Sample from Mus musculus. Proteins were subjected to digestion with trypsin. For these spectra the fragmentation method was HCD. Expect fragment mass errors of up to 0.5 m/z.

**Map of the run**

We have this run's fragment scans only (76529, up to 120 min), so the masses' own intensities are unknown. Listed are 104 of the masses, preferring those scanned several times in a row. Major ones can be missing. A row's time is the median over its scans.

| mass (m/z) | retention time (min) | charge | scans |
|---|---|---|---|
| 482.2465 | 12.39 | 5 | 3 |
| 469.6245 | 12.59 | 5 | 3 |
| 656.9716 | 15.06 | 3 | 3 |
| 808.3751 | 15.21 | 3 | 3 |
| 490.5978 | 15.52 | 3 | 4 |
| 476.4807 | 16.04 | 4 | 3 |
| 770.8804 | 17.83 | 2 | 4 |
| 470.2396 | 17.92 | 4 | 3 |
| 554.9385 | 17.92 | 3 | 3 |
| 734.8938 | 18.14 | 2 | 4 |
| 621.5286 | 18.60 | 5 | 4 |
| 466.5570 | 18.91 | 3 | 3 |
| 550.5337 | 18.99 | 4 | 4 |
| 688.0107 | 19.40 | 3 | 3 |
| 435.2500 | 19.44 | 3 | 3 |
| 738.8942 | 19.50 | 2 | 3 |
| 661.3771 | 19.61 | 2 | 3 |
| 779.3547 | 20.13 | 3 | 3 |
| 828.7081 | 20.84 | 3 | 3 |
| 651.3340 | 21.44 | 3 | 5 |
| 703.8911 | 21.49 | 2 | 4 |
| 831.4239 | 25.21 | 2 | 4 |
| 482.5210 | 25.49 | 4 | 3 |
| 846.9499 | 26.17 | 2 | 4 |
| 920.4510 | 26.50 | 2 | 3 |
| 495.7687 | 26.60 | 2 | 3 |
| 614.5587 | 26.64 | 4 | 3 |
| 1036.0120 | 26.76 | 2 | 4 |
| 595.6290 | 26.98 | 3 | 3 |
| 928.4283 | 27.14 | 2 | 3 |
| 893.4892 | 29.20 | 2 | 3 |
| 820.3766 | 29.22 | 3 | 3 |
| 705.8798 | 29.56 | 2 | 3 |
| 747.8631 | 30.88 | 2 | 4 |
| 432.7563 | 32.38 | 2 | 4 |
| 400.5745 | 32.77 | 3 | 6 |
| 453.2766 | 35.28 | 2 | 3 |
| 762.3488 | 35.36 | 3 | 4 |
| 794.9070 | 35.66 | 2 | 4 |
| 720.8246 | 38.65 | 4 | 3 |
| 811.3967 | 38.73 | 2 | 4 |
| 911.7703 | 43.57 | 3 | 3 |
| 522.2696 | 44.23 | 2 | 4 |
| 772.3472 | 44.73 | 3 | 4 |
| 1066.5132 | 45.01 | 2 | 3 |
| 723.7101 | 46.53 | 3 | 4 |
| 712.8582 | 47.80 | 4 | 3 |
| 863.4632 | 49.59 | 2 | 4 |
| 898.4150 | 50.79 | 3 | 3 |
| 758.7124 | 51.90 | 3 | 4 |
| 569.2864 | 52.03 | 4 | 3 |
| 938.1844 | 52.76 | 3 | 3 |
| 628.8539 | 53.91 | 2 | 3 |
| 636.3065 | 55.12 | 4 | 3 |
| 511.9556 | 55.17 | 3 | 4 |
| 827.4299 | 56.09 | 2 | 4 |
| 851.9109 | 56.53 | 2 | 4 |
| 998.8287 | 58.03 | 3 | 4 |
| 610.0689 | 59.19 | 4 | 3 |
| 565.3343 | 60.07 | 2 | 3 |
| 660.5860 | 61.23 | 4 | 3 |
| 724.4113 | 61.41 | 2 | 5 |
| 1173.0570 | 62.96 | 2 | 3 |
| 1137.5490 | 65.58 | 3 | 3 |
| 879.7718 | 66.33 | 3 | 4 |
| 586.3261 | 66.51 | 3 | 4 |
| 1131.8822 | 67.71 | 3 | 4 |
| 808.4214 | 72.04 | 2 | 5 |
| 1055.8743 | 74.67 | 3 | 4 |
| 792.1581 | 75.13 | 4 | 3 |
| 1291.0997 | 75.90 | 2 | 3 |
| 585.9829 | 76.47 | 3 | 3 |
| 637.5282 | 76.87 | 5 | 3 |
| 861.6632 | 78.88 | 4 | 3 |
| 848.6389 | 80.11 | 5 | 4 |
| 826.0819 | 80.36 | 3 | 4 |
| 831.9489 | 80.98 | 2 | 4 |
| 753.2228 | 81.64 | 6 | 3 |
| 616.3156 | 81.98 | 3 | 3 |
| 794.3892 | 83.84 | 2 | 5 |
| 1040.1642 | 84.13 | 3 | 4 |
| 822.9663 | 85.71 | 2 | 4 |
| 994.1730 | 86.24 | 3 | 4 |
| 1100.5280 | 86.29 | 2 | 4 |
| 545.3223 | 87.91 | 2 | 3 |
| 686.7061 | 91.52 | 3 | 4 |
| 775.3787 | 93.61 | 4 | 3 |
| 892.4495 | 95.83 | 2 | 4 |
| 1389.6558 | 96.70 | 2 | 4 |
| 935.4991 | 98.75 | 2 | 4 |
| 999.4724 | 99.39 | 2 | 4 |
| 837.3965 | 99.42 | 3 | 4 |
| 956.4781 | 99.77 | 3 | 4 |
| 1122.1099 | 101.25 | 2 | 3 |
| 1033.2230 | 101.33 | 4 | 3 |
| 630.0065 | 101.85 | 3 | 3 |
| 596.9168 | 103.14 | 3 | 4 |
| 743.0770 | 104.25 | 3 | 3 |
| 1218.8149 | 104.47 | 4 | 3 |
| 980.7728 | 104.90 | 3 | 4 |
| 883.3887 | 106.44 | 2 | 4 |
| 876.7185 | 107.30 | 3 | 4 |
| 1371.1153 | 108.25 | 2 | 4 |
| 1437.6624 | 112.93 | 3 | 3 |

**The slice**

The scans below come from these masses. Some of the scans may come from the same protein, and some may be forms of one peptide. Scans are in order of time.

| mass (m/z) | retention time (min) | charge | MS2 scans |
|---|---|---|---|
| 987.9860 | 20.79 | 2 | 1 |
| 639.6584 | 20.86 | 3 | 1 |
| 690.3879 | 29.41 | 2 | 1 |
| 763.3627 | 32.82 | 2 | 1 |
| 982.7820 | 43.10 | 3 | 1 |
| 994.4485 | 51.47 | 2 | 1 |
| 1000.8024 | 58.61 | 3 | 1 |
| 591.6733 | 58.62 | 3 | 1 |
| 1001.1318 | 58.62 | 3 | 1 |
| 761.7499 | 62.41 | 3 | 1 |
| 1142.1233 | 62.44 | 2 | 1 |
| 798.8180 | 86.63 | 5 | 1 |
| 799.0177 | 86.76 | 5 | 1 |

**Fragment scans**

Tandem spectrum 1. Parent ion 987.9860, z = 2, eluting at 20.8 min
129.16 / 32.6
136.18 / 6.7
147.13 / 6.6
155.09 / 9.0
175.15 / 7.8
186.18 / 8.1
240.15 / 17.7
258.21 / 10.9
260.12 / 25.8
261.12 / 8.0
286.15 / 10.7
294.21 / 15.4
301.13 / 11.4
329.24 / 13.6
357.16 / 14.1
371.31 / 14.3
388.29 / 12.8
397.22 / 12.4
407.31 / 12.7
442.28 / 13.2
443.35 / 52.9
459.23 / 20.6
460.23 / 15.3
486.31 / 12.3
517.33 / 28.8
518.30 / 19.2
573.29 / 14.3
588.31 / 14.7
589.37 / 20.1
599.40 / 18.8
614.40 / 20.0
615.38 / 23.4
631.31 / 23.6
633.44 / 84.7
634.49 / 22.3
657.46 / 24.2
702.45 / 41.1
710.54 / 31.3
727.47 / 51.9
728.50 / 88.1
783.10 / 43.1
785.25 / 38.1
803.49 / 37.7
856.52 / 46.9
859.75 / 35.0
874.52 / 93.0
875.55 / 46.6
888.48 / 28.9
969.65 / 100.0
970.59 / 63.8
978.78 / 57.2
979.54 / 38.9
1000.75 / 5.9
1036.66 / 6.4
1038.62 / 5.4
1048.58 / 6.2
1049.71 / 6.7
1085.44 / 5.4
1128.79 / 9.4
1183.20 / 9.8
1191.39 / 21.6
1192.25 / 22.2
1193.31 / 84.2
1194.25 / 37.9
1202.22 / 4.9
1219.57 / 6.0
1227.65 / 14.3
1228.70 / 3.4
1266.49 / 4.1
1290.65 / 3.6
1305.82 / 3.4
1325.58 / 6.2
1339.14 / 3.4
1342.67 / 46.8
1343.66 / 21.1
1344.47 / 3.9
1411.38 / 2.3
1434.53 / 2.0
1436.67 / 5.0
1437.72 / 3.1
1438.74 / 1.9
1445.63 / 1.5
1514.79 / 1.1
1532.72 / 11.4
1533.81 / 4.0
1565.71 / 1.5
Assignments: 147.13 [y1 +K], 294.21 [y2 +F], 407.31 [y3 +L], 633.44 [y5 +PE], 1532.72 [y13], 859.75 [y15 2+ +GK], 258.21 [b2 +KE], 443.35 [b4 +GK], 1227.65 [b11], 614.40 [b11 2+], 1342.67 [b12 +D], 785.25 [b14 2+ +PE], 129.16 [y1-H2O], 615.38 [y5-H2O], 1514.79 [y13-H2O], 240.15 [b2-H2O], 1325.58 [b12-NH3], 727.47 [a7], 978.78 [prec-H2O 2+], 634.49 [y5 13C], 1228.70 [b11 13C], 1343.66 [b12 13C], 1533.81 [y13 13C]
Peptide candidates:
#1 KEGKPTNVEEDDPELFK, 90%
Protein: DnaJ homolog subfamily C member 8 (Dnajc8, Q6NZB0)

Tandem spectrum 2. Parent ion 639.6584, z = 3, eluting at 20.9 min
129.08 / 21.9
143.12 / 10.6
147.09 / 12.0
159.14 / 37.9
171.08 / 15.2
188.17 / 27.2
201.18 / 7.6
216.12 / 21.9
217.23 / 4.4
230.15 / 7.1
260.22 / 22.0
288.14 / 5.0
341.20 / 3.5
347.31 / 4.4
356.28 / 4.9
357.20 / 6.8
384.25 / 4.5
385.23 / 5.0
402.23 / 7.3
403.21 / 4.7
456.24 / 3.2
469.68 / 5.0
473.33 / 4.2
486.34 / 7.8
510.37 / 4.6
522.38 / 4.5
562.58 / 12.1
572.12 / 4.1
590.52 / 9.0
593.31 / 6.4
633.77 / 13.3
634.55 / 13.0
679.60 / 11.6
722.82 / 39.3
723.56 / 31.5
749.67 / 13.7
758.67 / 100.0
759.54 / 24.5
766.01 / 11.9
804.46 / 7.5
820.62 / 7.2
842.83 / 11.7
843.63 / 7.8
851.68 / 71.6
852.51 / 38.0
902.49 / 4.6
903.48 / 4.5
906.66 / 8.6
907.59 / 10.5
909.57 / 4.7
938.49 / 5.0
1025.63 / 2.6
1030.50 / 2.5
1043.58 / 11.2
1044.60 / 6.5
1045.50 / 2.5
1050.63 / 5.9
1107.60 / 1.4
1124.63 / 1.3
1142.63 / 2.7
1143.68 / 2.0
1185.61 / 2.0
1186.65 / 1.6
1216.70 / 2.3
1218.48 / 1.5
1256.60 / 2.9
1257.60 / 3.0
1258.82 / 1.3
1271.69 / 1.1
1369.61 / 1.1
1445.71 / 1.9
Assignments: 147.09 [y1 +K], 260.22 [y2 +I], 486.34 [y4 +PE], 906.66 [y7 +TRY], 1043.58 [y8 +H], 522.38 [y8 2+], 1142.63 [y9 +V], 572.12 [y9 2+], 679.60 [y11 2+ +SQ], 722.82 [y12 2+ +S], 758.67 [y13 2+ +A], 851.68 [y14 2+ +W], 216.12 [b2 +NT], 402.23 [b3 +W], 473.33 [b4 +A], 129.08 [y1-H2O], 1025.63 [y8-H2O], 749.67 [y13-H2O 2+], 384.25 [b3-H2O], 385.23 [b3-NH3], 456.24 [b4-NH3], 188.17 [a2], 633.77 [prec-H2O 3+], 159.14 [imm W], 1044.60 [y8 13C], 1143.68 [y9 13C]
Peptide candidates:
#1 NTWASSQVHTRYPEIK, 99%
Protein: ALMS1, centrosome and basal body associated (Alms1, A0A1D5RMI8)

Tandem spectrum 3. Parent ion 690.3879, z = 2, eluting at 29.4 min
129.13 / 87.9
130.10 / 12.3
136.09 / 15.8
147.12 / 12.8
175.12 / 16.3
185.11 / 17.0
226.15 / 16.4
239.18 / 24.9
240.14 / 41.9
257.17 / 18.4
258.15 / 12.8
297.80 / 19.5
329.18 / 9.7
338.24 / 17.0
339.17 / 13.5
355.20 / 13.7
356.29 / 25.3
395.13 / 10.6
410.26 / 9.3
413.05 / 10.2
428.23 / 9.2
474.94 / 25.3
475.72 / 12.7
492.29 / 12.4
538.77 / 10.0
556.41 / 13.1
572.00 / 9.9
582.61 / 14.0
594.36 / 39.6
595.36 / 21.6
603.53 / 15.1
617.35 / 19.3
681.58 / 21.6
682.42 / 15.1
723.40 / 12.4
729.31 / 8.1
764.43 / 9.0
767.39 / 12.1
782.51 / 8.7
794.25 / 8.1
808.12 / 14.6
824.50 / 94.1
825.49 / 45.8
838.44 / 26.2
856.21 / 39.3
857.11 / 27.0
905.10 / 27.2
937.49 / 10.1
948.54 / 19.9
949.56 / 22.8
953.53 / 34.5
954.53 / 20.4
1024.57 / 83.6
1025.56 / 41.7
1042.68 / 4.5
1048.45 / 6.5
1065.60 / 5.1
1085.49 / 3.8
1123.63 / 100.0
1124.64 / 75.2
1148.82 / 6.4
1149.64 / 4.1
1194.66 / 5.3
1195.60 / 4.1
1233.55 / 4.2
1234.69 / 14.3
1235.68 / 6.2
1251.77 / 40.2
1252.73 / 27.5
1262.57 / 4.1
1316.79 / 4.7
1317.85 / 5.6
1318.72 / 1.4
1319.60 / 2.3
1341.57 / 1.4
Assignments: 175.12 [y1 +R], 824.50 [y6], 413.05 [y6 2+], 953.53 [y7 +E], 1024.57 [y8 +A], 1123.63 [y9 +V], 1251.77 [y10 +Q], 257.17 [b2 +KQ], 356.29 [b3 +V], 556.41 [b5 +AE], 1042.68 [b9], 603.53 [b10 2+ +Y], 1233.55 [y10-H2O], 1234.69 [y10-NH3], 239.18 [b2-H2O], 240.14 [b2-NH3], 410.26 [b4-NH3], 338.24 [y2 or b3-H2O], 681.58 [prec-H2O 2+], 136.09 [imm Y], 825.49 [y6 13C], 954.53 [y7 13C], 1025.56 [y8 13C], 1124.64 [y9 13C], 1235.68 [y10-NH3 13C], 1252.73 [y10 13C]
Peptide candidates:
#1 KQVAEPYILYR, 99%
Protein: ALMS1, centrosome and basal body associated (Alms1, A0A1D5RMI8)

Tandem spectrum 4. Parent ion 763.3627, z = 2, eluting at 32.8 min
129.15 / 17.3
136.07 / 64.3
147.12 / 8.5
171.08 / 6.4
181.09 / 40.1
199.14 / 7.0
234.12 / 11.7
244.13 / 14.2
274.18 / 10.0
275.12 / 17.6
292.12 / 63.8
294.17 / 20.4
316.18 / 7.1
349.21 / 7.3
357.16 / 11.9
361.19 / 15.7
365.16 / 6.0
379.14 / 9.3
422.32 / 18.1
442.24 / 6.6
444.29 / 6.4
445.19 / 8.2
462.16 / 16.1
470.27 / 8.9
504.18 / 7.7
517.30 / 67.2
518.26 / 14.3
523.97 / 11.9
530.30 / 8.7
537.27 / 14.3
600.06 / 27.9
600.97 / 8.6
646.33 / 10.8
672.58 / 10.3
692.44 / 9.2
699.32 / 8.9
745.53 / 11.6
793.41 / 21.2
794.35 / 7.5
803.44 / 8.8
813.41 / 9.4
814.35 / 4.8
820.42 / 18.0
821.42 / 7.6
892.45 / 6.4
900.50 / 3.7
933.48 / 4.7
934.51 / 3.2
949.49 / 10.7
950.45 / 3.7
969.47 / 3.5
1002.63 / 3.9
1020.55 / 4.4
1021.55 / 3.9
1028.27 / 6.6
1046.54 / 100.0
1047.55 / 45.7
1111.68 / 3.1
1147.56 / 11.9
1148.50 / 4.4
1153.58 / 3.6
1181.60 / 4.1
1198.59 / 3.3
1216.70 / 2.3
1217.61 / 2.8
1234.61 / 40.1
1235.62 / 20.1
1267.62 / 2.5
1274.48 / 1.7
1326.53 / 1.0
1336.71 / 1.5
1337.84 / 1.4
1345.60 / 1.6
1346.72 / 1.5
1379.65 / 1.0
Assignments: 147.12 [y1 +K], 234.12 [y2 +S], 349.21 [y3 +D], 517.30 [y5 +PA], 646.33 [y6 +E], 793.41 [y7 +F], 892.45 [y8 +V], 949.49 [y9 +G], 1046.54 [y10 +P], 523.97 [y10 2+], 1147.56 [y11 +T], 1234.61 [y12 +S], 292.12 [b2 +YQ], 379.14 [b3 +S], 1379.65 [b13], 129.15 [y1-H2O], 1216.70 [y12-H2O], 1217.61 [y12-NH3], 1345.60 [y13-NH3], 274.18 [b2-H2O], 275.12 [b2-NH3], 361.19 [b3-H2O], 462.16 [b4-H2O], 1274.48 [b12-H2O], 518.26 [y5 13C], 794.35 [y7 13C], 950.45 [y9 13C], 1047.55 [y10 13C], 1148.50 [y11 13C], 1235.62 [y12 13C], 1346.72 [y13-NH3 13C]
Peptide candidates:
#1 YQSTPGVFEPADSK, 99%
Protein: ALMS1, centrosome and basal body associated (Alms1, A0A1D5RMI8)

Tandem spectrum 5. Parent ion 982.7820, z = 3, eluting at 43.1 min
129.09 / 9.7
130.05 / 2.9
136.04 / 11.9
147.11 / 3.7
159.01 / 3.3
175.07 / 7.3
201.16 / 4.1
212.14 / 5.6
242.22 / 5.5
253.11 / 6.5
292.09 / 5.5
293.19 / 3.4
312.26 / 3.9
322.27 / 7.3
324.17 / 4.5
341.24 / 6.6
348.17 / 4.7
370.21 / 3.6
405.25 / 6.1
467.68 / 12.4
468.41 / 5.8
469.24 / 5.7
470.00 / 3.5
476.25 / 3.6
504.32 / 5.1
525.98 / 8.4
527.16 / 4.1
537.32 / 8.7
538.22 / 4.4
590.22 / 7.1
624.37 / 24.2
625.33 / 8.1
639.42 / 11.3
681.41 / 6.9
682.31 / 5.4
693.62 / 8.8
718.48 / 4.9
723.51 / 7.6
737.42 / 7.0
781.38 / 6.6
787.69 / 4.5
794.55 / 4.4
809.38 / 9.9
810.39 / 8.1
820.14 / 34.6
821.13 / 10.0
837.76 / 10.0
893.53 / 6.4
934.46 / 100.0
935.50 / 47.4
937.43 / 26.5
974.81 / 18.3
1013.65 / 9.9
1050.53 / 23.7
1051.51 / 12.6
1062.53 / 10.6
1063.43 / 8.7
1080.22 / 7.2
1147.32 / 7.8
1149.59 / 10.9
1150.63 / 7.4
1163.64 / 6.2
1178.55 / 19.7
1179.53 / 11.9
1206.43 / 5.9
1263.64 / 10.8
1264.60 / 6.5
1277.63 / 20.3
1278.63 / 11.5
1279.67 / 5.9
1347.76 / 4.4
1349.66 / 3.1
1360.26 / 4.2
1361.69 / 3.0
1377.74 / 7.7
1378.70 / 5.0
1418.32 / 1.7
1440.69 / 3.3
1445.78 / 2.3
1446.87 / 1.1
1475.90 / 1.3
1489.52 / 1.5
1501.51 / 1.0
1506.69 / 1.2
Assignments: 175.07 [y1 +R], 322.27 [y2 +F], 537.32 [y4 +SQ], 624.37 [y5 +S], 723.51 [y6 +V], 934.46 [y8 +PN], 467.68 [y8 2+], 1062.53 [y9 +Q], 1149.59 [y10 +S], 1263.64 [y12 +GG], 1506.69 [y14 +EN], 1347.76 [y24 2+], 253.11 [b2 +DH], 324.17 [b3 +A], 681.41 [b6 +NDQ], 341.24 [b6 2+], 809.38 [b7 +Q], 405.25 [b7 2+], 937.43 [b8 +Q], 1050.53 [b9 +I], 525.98 [b9 2+], 1178.55 [b10 +Q], 1277.63 [b11 +V], 639.42 [b11 2+], 1440.69 [b12 +Y], 781.38 [a7], 136.04 [imm Y], 625.33 [y5 13C], 935.50 [y8 13C], 1051.51 [b9 13C], 1063.43 [y9 13C], 1150.63 [y10 13C], 1179.53 [b10 13C], 1264.60 [y12 13C], 1278.63 [b11 13C]
Peptide candidates:
#1 DHANDQQQIQVYENGGSQPNVSSQFR, 99%
Protein: Testis-expressed protein 10 (Tex10, Q3URQ0)

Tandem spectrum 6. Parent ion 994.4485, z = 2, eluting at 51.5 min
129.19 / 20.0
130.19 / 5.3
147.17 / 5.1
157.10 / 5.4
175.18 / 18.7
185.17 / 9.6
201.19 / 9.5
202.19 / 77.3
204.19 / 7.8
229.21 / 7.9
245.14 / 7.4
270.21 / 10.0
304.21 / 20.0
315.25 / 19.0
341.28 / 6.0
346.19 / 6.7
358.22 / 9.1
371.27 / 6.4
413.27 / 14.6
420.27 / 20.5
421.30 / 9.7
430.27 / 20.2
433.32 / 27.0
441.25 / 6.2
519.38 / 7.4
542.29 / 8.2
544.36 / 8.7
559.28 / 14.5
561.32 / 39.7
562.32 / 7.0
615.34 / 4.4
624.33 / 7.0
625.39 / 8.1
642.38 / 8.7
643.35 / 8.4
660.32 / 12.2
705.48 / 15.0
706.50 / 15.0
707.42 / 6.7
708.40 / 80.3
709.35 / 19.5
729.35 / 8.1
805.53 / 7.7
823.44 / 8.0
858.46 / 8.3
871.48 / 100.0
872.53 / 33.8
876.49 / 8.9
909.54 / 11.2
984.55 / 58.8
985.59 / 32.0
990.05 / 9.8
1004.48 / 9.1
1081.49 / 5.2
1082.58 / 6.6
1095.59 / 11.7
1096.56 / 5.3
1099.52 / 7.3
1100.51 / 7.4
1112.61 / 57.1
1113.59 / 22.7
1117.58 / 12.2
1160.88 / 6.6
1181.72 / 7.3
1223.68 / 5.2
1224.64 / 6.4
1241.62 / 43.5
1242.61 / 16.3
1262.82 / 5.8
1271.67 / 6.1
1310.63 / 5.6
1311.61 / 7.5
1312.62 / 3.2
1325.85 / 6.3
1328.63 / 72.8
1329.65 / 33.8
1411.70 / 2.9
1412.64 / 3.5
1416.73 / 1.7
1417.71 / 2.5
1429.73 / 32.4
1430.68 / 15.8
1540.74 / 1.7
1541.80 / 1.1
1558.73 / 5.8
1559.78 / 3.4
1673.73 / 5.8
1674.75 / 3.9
Assignments: 175.18 [y1 +R], 304.21 [y2 +E], 433.32 [y3 +E], 561.32 [y4 +Q], 708.40 [y5 +F], 871.48 [y6 +Y], 984.55 [y7 +L], 1112.61 [y8 +Q], 1241.62 [y9 +E], 1328.63 [y10 +S], 1429.73 [y11 +T], 1558.73 [y12 +E], 1673.73 [y13 +D], 202.19 [b2 +SN], 315.25 [b3 +L], 430.27 [b4 +D], 559.28 [b5 +E], 660.32 [b6 +T], 876.49 [b8 +SE], 1004.48 [b9 +Q], 1117.58 [b10 +L], 157.10 [y1-H2O], 544.36 [y4-NH3], 1095.59 [y8-NH3], 1223.68 [y9-H2O], 1224.64 [y9-NH3], 1310.63 [y10-H2O], 1311.61 [y10-NH3], 1411.70 [y11-H2O], 1412.64 [y11-NH3], 706.50 [y11-H2O 2+], 1540.74 [y12-H2O], 185.17 [b2-NH3], 413.27 [b4-NH3], 542.29 [b5-NH3], 642.38 [b6-H2O], 729.35 [b7-H2O], 858.46 [b8-H2O], 1099.52 [b10-H2O], 1100.51 [b10-NH3], 562.32 [y4 13C], 709.35 [y5 13C], 872.53 [y6 13C], 1096.56 [y8-NH3 13C], 1113.59 [y8 13C], 1242.61 [y9 13C], 1312.62 [y10-NH3 13C], 1329.65 [y10 13C], 1430.68 [y11 13C], 1559.78 [y12 13C], 1674.75 [y13 13C]
Peptide candidates:
#1 SNLDETSEQLYFQEER, 99%
Protein: ALMS1, centrosome and basal body associated (Alms1, A0A1D5RMI8)

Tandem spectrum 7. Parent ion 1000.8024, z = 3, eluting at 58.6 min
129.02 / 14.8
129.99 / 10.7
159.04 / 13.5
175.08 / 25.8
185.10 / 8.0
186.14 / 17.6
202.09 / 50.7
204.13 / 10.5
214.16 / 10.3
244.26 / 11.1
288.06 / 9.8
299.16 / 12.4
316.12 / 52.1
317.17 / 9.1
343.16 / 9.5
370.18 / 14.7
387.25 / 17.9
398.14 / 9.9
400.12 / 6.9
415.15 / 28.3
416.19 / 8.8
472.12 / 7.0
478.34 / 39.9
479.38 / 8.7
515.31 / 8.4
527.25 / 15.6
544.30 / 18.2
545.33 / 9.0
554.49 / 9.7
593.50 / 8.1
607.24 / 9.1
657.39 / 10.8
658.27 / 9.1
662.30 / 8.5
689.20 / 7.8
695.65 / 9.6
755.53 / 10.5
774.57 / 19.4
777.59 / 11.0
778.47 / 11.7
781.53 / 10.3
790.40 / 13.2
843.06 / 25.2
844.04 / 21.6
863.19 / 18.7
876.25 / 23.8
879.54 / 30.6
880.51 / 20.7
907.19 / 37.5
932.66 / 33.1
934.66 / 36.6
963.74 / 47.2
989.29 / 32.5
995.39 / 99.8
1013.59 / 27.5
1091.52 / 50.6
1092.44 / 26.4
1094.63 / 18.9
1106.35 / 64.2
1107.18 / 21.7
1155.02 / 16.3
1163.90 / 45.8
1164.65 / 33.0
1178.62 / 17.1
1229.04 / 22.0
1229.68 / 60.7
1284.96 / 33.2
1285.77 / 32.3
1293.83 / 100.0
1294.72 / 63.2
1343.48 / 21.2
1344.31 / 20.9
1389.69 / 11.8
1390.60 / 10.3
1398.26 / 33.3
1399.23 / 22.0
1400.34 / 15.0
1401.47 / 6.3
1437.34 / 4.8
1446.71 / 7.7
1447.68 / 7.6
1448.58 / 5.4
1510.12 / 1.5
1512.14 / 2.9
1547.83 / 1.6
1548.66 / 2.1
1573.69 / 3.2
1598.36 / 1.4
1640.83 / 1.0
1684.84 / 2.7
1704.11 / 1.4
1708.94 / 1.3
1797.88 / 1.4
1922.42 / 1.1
Assignments: 175.08 [y1 +R], 478.34 [y4 +GFV], 778.47 [y7 +AND], 879.54 [y8 +T], 1091.52 [y10 +PD], 1178.62 [y11 +S], 1389.69 [y13 +PN], 695.65 [y13 2+], 1446.71 [y14 +G], 1547.83 [y15 +T], 774.57 [y15 2+], 1684.84 [y16 +H], 843.06 [y16 2+], 907.19 [y17 2+ +K], 963.74 [y18 2+ +L], 1106.35 [y20 2+ +WV], 1163.90 [y21 2+ +D], 1229.04 [y22 2+ +M], 1293.83 [y23 2+ +E], 1343.48 [y24 2+ +V], 202.09 [b2 +SN], 316.12 [b3 +N], 415.15 [b4 +V], 544.30 [b5 +E], 790.40 [b7 +MD], 1708.94 [b15], 689.20 [y6-H2O], 185.10 [b2-NH3], 299.16 [b3-NH3], 398.14 [b4-NH3], 527.25 [b5-NH3], 288.06 [a3], 387.25 [a4], 1155.02 [y21-NH3 2+ or y21-H2O 2+], 159.04 [imm W], 416.19 [b4 13C], 479.38 [y4 13C], 880.51 [y8 13C], 1092.44 [y10 13C], 1390.60 [y13 13C], 1447.68 [y14 13C]
Peptide candidates:
#1 SNNVEMDWVLKHTGPNSPDTANDGFVR, 99%
Protein: Heterogeneous nuclear ribonucleoprotein H (Hnrnph1, O35737)

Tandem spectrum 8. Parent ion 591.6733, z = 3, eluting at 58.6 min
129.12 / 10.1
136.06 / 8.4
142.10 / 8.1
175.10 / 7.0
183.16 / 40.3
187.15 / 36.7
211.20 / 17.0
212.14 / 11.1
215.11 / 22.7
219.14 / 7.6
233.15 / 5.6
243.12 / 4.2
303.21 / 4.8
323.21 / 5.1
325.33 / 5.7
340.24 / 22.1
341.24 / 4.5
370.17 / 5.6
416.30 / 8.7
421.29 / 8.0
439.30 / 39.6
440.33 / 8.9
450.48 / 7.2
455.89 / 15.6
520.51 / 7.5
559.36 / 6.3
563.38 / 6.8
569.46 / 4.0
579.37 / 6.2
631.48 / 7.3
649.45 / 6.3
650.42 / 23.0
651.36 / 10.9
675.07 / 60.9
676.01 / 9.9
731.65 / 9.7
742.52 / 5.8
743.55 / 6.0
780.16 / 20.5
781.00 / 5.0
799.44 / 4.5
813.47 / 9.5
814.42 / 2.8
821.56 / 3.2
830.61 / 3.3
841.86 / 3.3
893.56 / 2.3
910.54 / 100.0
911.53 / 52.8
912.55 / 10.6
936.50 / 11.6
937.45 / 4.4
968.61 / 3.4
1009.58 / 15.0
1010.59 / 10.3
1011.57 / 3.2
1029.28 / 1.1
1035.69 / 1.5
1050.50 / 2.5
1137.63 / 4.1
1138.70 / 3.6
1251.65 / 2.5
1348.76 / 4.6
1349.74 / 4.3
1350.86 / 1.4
Assignments: 175.10 [y1 +R], 303.21 [y2 +Q], 416.30 [y3 +L], 563.38 [y4 +F], 650.42 [y5 +S], 813.47 [y6 +Y], 910.54 [y7 +P], 455.89 [y7 2+], 1009.58 [y8 +V], 1137.63 [y9 +K], 569.46 [y9 2+], 1251.65 [y10 +N], 1348.76 [y11 +P], 675.07 [y11 2+], 731.65 [y12 2+ +L], 780.16 [y13 2+ +P], 830.61 [y14 2+ +T], 215.11 [b2 +IT], 893.56 [y7-NH3], 821.56 [y14-H2O 2+], 187.15 [a2], 136.06 [imm Y], 651.36 [y5 13C], 814.42 [y6 13C], 911.53 [y7 13C], 1010.59 [y8 13C], 1138.70 [y9 13C], 1349.74 [y11 13C]
Peptide candidates:
#1 ITPLPNKVPYSFLQR, 99%
Protein: ALMS1, centrosome and basal body associated (Alms1, A0A1D5RMI8)

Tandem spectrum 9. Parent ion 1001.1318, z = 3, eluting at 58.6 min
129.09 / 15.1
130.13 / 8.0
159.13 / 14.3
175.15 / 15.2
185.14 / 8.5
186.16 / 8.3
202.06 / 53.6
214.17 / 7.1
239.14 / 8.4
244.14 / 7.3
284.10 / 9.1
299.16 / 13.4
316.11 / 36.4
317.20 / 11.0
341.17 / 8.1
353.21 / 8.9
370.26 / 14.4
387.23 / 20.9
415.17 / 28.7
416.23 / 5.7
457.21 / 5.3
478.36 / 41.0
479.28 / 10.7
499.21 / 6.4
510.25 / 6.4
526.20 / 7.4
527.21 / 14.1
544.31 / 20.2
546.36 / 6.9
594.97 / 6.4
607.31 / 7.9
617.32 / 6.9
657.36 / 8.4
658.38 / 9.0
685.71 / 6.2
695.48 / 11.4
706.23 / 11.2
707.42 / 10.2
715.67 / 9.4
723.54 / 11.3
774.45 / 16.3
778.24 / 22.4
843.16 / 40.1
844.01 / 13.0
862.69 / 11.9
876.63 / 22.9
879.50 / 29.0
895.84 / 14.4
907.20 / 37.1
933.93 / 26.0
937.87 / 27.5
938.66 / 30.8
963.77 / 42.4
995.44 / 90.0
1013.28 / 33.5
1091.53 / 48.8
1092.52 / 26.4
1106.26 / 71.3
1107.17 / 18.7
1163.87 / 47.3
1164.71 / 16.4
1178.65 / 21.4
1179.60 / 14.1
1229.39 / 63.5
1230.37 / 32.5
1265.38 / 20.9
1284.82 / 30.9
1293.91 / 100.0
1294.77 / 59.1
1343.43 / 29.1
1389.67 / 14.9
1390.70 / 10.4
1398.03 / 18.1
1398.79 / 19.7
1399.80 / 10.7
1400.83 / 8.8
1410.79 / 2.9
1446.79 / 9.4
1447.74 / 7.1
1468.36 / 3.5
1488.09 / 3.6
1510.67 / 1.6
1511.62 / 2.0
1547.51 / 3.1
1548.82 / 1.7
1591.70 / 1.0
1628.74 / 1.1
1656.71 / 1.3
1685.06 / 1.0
Assignments: 175.15 [y1 +R], 478.36 [y4 +GFV], 879.50 [y8], 1091.53 [y10 +PD], 546.36 [y10 2+], 1178.65 [y11 +S], 1548.82 [y15], 843.16 [y16 2+ +H], 907.20 [y17 2+ +K], 963.77 [y18 2+ +L], 1013.28 [y19 2+ +V], 1106.26 [y20 2+ +W], 1163.87 [y21 2+ +D], 1229.39 [y22 2+ +M], 1293.91 [y23 2+ +E], 1343.43 [y24 2+ +V], 202.06 [b2 +SN], 316.11 [b3 +N], 415.17 [b4 +V], 544.31 [b5 +E], 594.97 [b10 2+], 185.14 [b2-NH3], 299.16 [b3-NH3], 526.20 [b5-H2O], 527.21 [b5-NH3], 657.36 [b6-H2O], 387.23 [a4], 778.24 [y7 or b13 2+], 159.13 [imm W], 416.23 [b4 13C], 479.28 [y4 13C], 1092.52 [y10 13C], 1179.60 [y11 13C]
Peptide candidates:
#1 SNNVEMDWVLKHTGPN[Deamidated]SPDTANDGFVR, 15%
#2 SNNVEMDWVLKHTGPNSPDTANDGFVR isolated at M+1, 10%
Deamidation and a 13C precursor both add about 1 Da.
Protein: Heterogeneous nuclear ribonucleoprotein H (Hnrnph1, O35737), if the peptide is right

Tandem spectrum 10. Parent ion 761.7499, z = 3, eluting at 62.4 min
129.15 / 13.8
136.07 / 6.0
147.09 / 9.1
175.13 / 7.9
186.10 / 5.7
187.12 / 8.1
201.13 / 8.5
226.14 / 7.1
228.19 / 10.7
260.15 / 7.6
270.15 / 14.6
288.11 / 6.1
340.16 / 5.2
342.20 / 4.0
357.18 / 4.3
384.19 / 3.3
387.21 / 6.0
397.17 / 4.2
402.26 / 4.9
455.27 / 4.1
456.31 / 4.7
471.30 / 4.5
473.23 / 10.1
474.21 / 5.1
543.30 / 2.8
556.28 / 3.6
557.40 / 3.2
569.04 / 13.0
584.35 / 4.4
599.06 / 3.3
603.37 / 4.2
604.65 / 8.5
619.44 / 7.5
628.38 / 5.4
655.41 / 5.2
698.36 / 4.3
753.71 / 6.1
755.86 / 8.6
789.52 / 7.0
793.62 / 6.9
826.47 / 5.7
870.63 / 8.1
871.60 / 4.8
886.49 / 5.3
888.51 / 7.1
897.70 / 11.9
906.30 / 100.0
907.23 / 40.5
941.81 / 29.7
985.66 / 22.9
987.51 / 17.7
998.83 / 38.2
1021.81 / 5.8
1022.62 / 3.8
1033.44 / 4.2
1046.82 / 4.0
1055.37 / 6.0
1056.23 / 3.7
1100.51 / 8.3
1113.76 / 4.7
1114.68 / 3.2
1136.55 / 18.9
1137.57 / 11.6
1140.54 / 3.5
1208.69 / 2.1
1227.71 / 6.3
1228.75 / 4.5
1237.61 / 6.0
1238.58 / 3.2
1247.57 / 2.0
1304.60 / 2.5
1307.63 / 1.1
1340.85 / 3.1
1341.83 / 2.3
Assignments: 147.09 [y1 +K], 603.37 [y5], 789.52 [y7 +SV], 888.51 [y8 +V], 985.66 [y9 +P], 1113.76 [y10 +K], 1227.71 [y11 +N], 1340.85 [y12 +L], 793.62 [y14 2+ +NM], 906.30 [y16 2+ +PQ], 604.65 [y16 3+], 941.81 [y17 2+ +A], 998.83 [y18 2+ +N], 175.13 [b2 +SS], 288.11 [b3 +I], 402.26 [b4 +N], 473.23 [b5 +A], 129.15 [y1-H2O], 270.15 [b3-H2O], 384.19 [b4-H2O], 455.27 [b5-H2O], 755.86 [prec-H2O 3+], 1114.68 [y10 13C], 1228.75 [y11 13C], 1341.83 [y12 13C]
Peptide candidates:
#1 SSINAPQNMLNKPVSVTLELK, 99%
Protein: ALMS1, centrosome and basal body associated (Alms1, A0A1D5RMI8)

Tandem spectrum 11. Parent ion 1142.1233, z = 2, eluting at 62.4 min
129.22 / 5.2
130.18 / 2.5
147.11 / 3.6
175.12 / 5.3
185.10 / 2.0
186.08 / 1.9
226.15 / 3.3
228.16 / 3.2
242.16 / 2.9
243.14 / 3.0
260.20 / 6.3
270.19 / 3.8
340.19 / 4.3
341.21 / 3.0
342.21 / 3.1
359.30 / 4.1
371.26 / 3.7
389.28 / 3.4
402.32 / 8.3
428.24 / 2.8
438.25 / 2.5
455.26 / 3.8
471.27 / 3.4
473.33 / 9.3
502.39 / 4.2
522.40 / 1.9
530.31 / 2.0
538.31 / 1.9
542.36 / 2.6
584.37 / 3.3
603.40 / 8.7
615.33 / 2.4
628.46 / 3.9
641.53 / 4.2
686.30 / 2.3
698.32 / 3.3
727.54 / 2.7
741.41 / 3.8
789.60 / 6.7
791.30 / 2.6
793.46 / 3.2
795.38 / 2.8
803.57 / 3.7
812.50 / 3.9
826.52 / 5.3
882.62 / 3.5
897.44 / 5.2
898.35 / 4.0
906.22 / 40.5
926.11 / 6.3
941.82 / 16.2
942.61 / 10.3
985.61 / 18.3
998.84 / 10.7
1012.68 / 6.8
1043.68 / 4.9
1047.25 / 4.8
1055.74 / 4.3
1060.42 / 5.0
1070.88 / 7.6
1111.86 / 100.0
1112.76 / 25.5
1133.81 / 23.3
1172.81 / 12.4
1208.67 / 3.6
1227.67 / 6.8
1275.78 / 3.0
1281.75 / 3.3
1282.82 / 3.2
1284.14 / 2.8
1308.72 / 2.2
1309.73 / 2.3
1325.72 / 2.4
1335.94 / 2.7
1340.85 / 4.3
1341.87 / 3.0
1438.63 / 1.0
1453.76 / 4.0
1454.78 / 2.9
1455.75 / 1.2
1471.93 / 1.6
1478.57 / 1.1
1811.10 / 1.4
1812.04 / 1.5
The same neutral mass as scan 10, at another charge and at about the same time. The peaks in common include that scan's y7, y9, y11, y12, y14 2+, y16 2+, y17 2+ and y18 2+.
Assignments: 389.28 [y3 +ELK], 502.39 [y4 +L], 603.40 [y5 +T], 789.60 [y7 +SV], 985.61 [y9 +PV], 1227.67 [y11 +NK], 1340.85 [y12 +L], 1471.93 [y13 +M], 793.46 [y14 2+ +N], 1811.10 [y16 +PQ], 906.22 [y16 2+], 941.82 [y17 2+ +A], 998.84 [y18 2+ +N], 175.12 [b2 +SS], 402.32 [b4 +IN], 473.33 [b5 +A], 698.32 [b7 +PQ], 812.50 [b8 +N], 129.22 [y1-H2O], 242.16 [y2-H2O], 243.14 [y2-NH3], 371.26 [y3-H2O], 270.19 [b3-H2O], 455.26 [b5-H2O], 795.38 [b8-NH3], 1281.75 [b12-NH3], 542.36 [a6], 1282.82 [b12-NH3 13C], 1341.87 [y12 13C], 1812.04 [y16 13C]
Peptide candidates:
#1 SSINAPQNMLNKPVSVTLELK, 99%
Protein: ALMS1, centrosome and basal body associated (Alms1, A0A1D5RMI8)

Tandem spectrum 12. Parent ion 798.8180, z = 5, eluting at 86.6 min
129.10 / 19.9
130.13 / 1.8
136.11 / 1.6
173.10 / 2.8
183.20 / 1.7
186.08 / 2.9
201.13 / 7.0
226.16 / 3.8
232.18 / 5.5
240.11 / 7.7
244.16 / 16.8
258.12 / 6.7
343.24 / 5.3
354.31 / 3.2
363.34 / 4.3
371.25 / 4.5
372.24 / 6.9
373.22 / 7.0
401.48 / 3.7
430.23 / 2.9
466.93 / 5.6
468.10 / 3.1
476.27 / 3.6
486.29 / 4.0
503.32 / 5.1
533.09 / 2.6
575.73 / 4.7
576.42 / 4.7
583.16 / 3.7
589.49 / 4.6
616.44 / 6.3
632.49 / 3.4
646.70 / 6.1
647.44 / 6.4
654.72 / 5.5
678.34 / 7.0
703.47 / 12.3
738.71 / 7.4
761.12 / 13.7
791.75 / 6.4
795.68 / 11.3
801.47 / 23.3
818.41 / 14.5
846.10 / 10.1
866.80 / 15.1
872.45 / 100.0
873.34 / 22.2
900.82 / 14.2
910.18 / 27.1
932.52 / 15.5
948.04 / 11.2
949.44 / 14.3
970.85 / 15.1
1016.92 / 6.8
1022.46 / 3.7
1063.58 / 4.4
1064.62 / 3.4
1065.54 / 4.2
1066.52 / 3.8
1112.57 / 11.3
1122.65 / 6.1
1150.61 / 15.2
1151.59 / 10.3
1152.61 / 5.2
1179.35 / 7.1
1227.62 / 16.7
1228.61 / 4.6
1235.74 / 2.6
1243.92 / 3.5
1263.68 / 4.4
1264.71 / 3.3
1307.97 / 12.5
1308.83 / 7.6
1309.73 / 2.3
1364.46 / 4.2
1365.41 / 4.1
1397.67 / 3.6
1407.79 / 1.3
Assignments: 244.16 [y2 +PK], 372.24 [y3 +K], 503.32 [y4 +M], 616.44 [y5 +L], 801.47 [y7 +GQ], 932.52 [y8 +M], 466.93 [y8 2+], 1063.58 [y9 +M], 1150.61 [y10 +S], 1263.68 [y11 +L], 632.49 [y11 2+], 1235.74 [y23 2+], 258.12 [b2 +KE], 371.25 [b3 +I], 589.49 [b10 2+], 703.47 [b12 2+ +DL], 761.12 [b13 2+ +D], 846.10 [b15 2+ +VA], 1307.97 [b24 2+], 872.45 [b24 3+], 1364.46 [b25 2+ +I], 910.18 [b25 3+], 129.10 [y1-H2O], 226.16 [y2-H2O], 486.29 [y4-NH3], 240.11 [b2-H2O], 343.24 [a3], 795.68 [prec-H2O 5+], 1064.62 [y9 13C], 1151.59 [y10 13C], 1264.71 [y11 13C]
Peptide candidates:
#1 KEIIQDVTLHDLDVANARPQGGQDILSMMGQLMKPK, 99%
Protein: RuvB-like 1 (Ruvbl1, P60122)

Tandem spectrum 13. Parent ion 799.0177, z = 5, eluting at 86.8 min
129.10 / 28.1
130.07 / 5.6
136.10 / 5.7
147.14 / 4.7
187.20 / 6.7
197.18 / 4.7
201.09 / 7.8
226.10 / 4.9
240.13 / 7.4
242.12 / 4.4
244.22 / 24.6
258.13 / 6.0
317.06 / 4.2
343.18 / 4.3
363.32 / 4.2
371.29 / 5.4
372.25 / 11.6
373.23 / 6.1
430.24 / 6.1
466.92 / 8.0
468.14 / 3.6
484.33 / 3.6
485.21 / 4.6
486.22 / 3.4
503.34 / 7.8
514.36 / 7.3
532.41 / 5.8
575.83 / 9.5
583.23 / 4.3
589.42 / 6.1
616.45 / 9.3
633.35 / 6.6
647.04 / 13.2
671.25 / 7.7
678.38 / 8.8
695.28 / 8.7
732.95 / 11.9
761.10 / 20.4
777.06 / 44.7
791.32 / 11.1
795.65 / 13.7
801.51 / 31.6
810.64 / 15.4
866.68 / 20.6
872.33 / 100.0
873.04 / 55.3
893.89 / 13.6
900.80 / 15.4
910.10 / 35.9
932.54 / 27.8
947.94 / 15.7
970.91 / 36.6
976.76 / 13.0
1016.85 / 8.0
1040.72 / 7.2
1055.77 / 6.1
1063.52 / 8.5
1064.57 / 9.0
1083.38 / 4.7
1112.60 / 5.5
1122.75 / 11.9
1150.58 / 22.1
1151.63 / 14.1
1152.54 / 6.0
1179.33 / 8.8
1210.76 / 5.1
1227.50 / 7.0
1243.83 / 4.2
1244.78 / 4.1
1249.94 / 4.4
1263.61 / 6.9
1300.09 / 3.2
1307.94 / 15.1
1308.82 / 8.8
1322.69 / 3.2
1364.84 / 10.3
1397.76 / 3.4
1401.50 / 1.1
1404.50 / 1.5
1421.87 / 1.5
Assignments: 147.14 [y1 +K], 244.22 [y2 +P], 372.25 [y3 +K], 503.34 [y4 +M], 616.45 [y5 +L], 801.51 [y7 +GQ], 932.54 [y8 +M], 466.92 [y8 2+], 1063.52 [y9 +M], 532.41 [y9 2+], 1150.58 [y10 +S], 575.83 [y10 2+], 1263.61 [y11 +L], 258.13 [b2 +KE], 371.29 [b3 +I], 484.33 [b4 +I], 1040.72 [b9], 589.42 [b10 2+ +H], 647.04 [b11 2+ +D], 761.10 [b13 2+ +LD], 678.38 [b18 3+], 1307.94 [b24 2+], 872.33 [b24 3+], 910.10 [b25 3+ +I], 976.76 [b27 3+ +LS], 129.10 [y1-H2O], 226.10 [y2-H2O], 240.13 [b2-H2O], 343.18 [a3], 791.32 [y22 3+ or b22 3+], 810.64 [b14 2+ or y14 2+], 1151.63 [y10 13C]
Peptide candidates:
#1 KEIIQDVTLHDLDVANARPQGGQDILSMMGQLMKPK isolated at M+1, 80%
Protein: RuvB-like 1 (Ruvbl1, P60122), if the peptide is right

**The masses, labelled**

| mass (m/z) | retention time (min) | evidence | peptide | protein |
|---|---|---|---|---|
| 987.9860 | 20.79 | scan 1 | KEGKPTNVEEDDPELFK | Dnajc8 |
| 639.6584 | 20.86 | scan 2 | NTWASSQVHTRYPEIK | Alms1 |
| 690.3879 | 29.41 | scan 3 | KQVAEPYILYR | Alms1 |
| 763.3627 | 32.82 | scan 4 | YQSTPGVFEPADSK | Alms1 |
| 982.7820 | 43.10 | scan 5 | DHANDQQQIQVYENGGSQPNVSSQFR | Tex10 |
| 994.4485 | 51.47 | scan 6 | SNLDETSEQLYFQEER | Alms1 |
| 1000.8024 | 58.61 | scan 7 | SNNVEMDWVLKHTGPNSPDTANDGFVR | Hnrnph1 |
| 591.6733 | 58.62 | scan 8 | ITPLPNKVPYSFLQR | Alms1 |
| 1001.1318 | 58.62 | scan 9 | SNNVEMDWVLKHTGPN[Deamidated]SPDTANDGFVR (only a guess) | Hnrnph1, if the peptide is right |
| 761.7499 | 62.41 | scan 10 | SSINAPQNMLNKPVSVTLELK | Alms1 |
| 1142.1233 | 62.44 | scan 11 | SSINAPQNMLNKPVSVTLELK | Alms1 |
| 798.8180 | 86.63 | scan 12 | KEIIQDVTLHDLDVANARPQGGQDILSMMGQLMKPK | Ruvbl1 |
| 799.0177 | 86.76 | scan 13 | KEIIQDVTLHDLDVANARPQGGQDILSMMGQLMKPK isolated at M+1 (uncertain) | Ruvbl1, if the peptide is right |

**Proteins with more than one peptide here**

- Scans 2, 3, 4, 6, 8, 10 and 11: 6 peptides of ALMS1, centrosome and basal body associated (Alms1, A0A1D5RMI8). These scans cover residues 442-456, 516-531, 543-553, 567-582, 664-677 and 697-717 of its 3720 residues.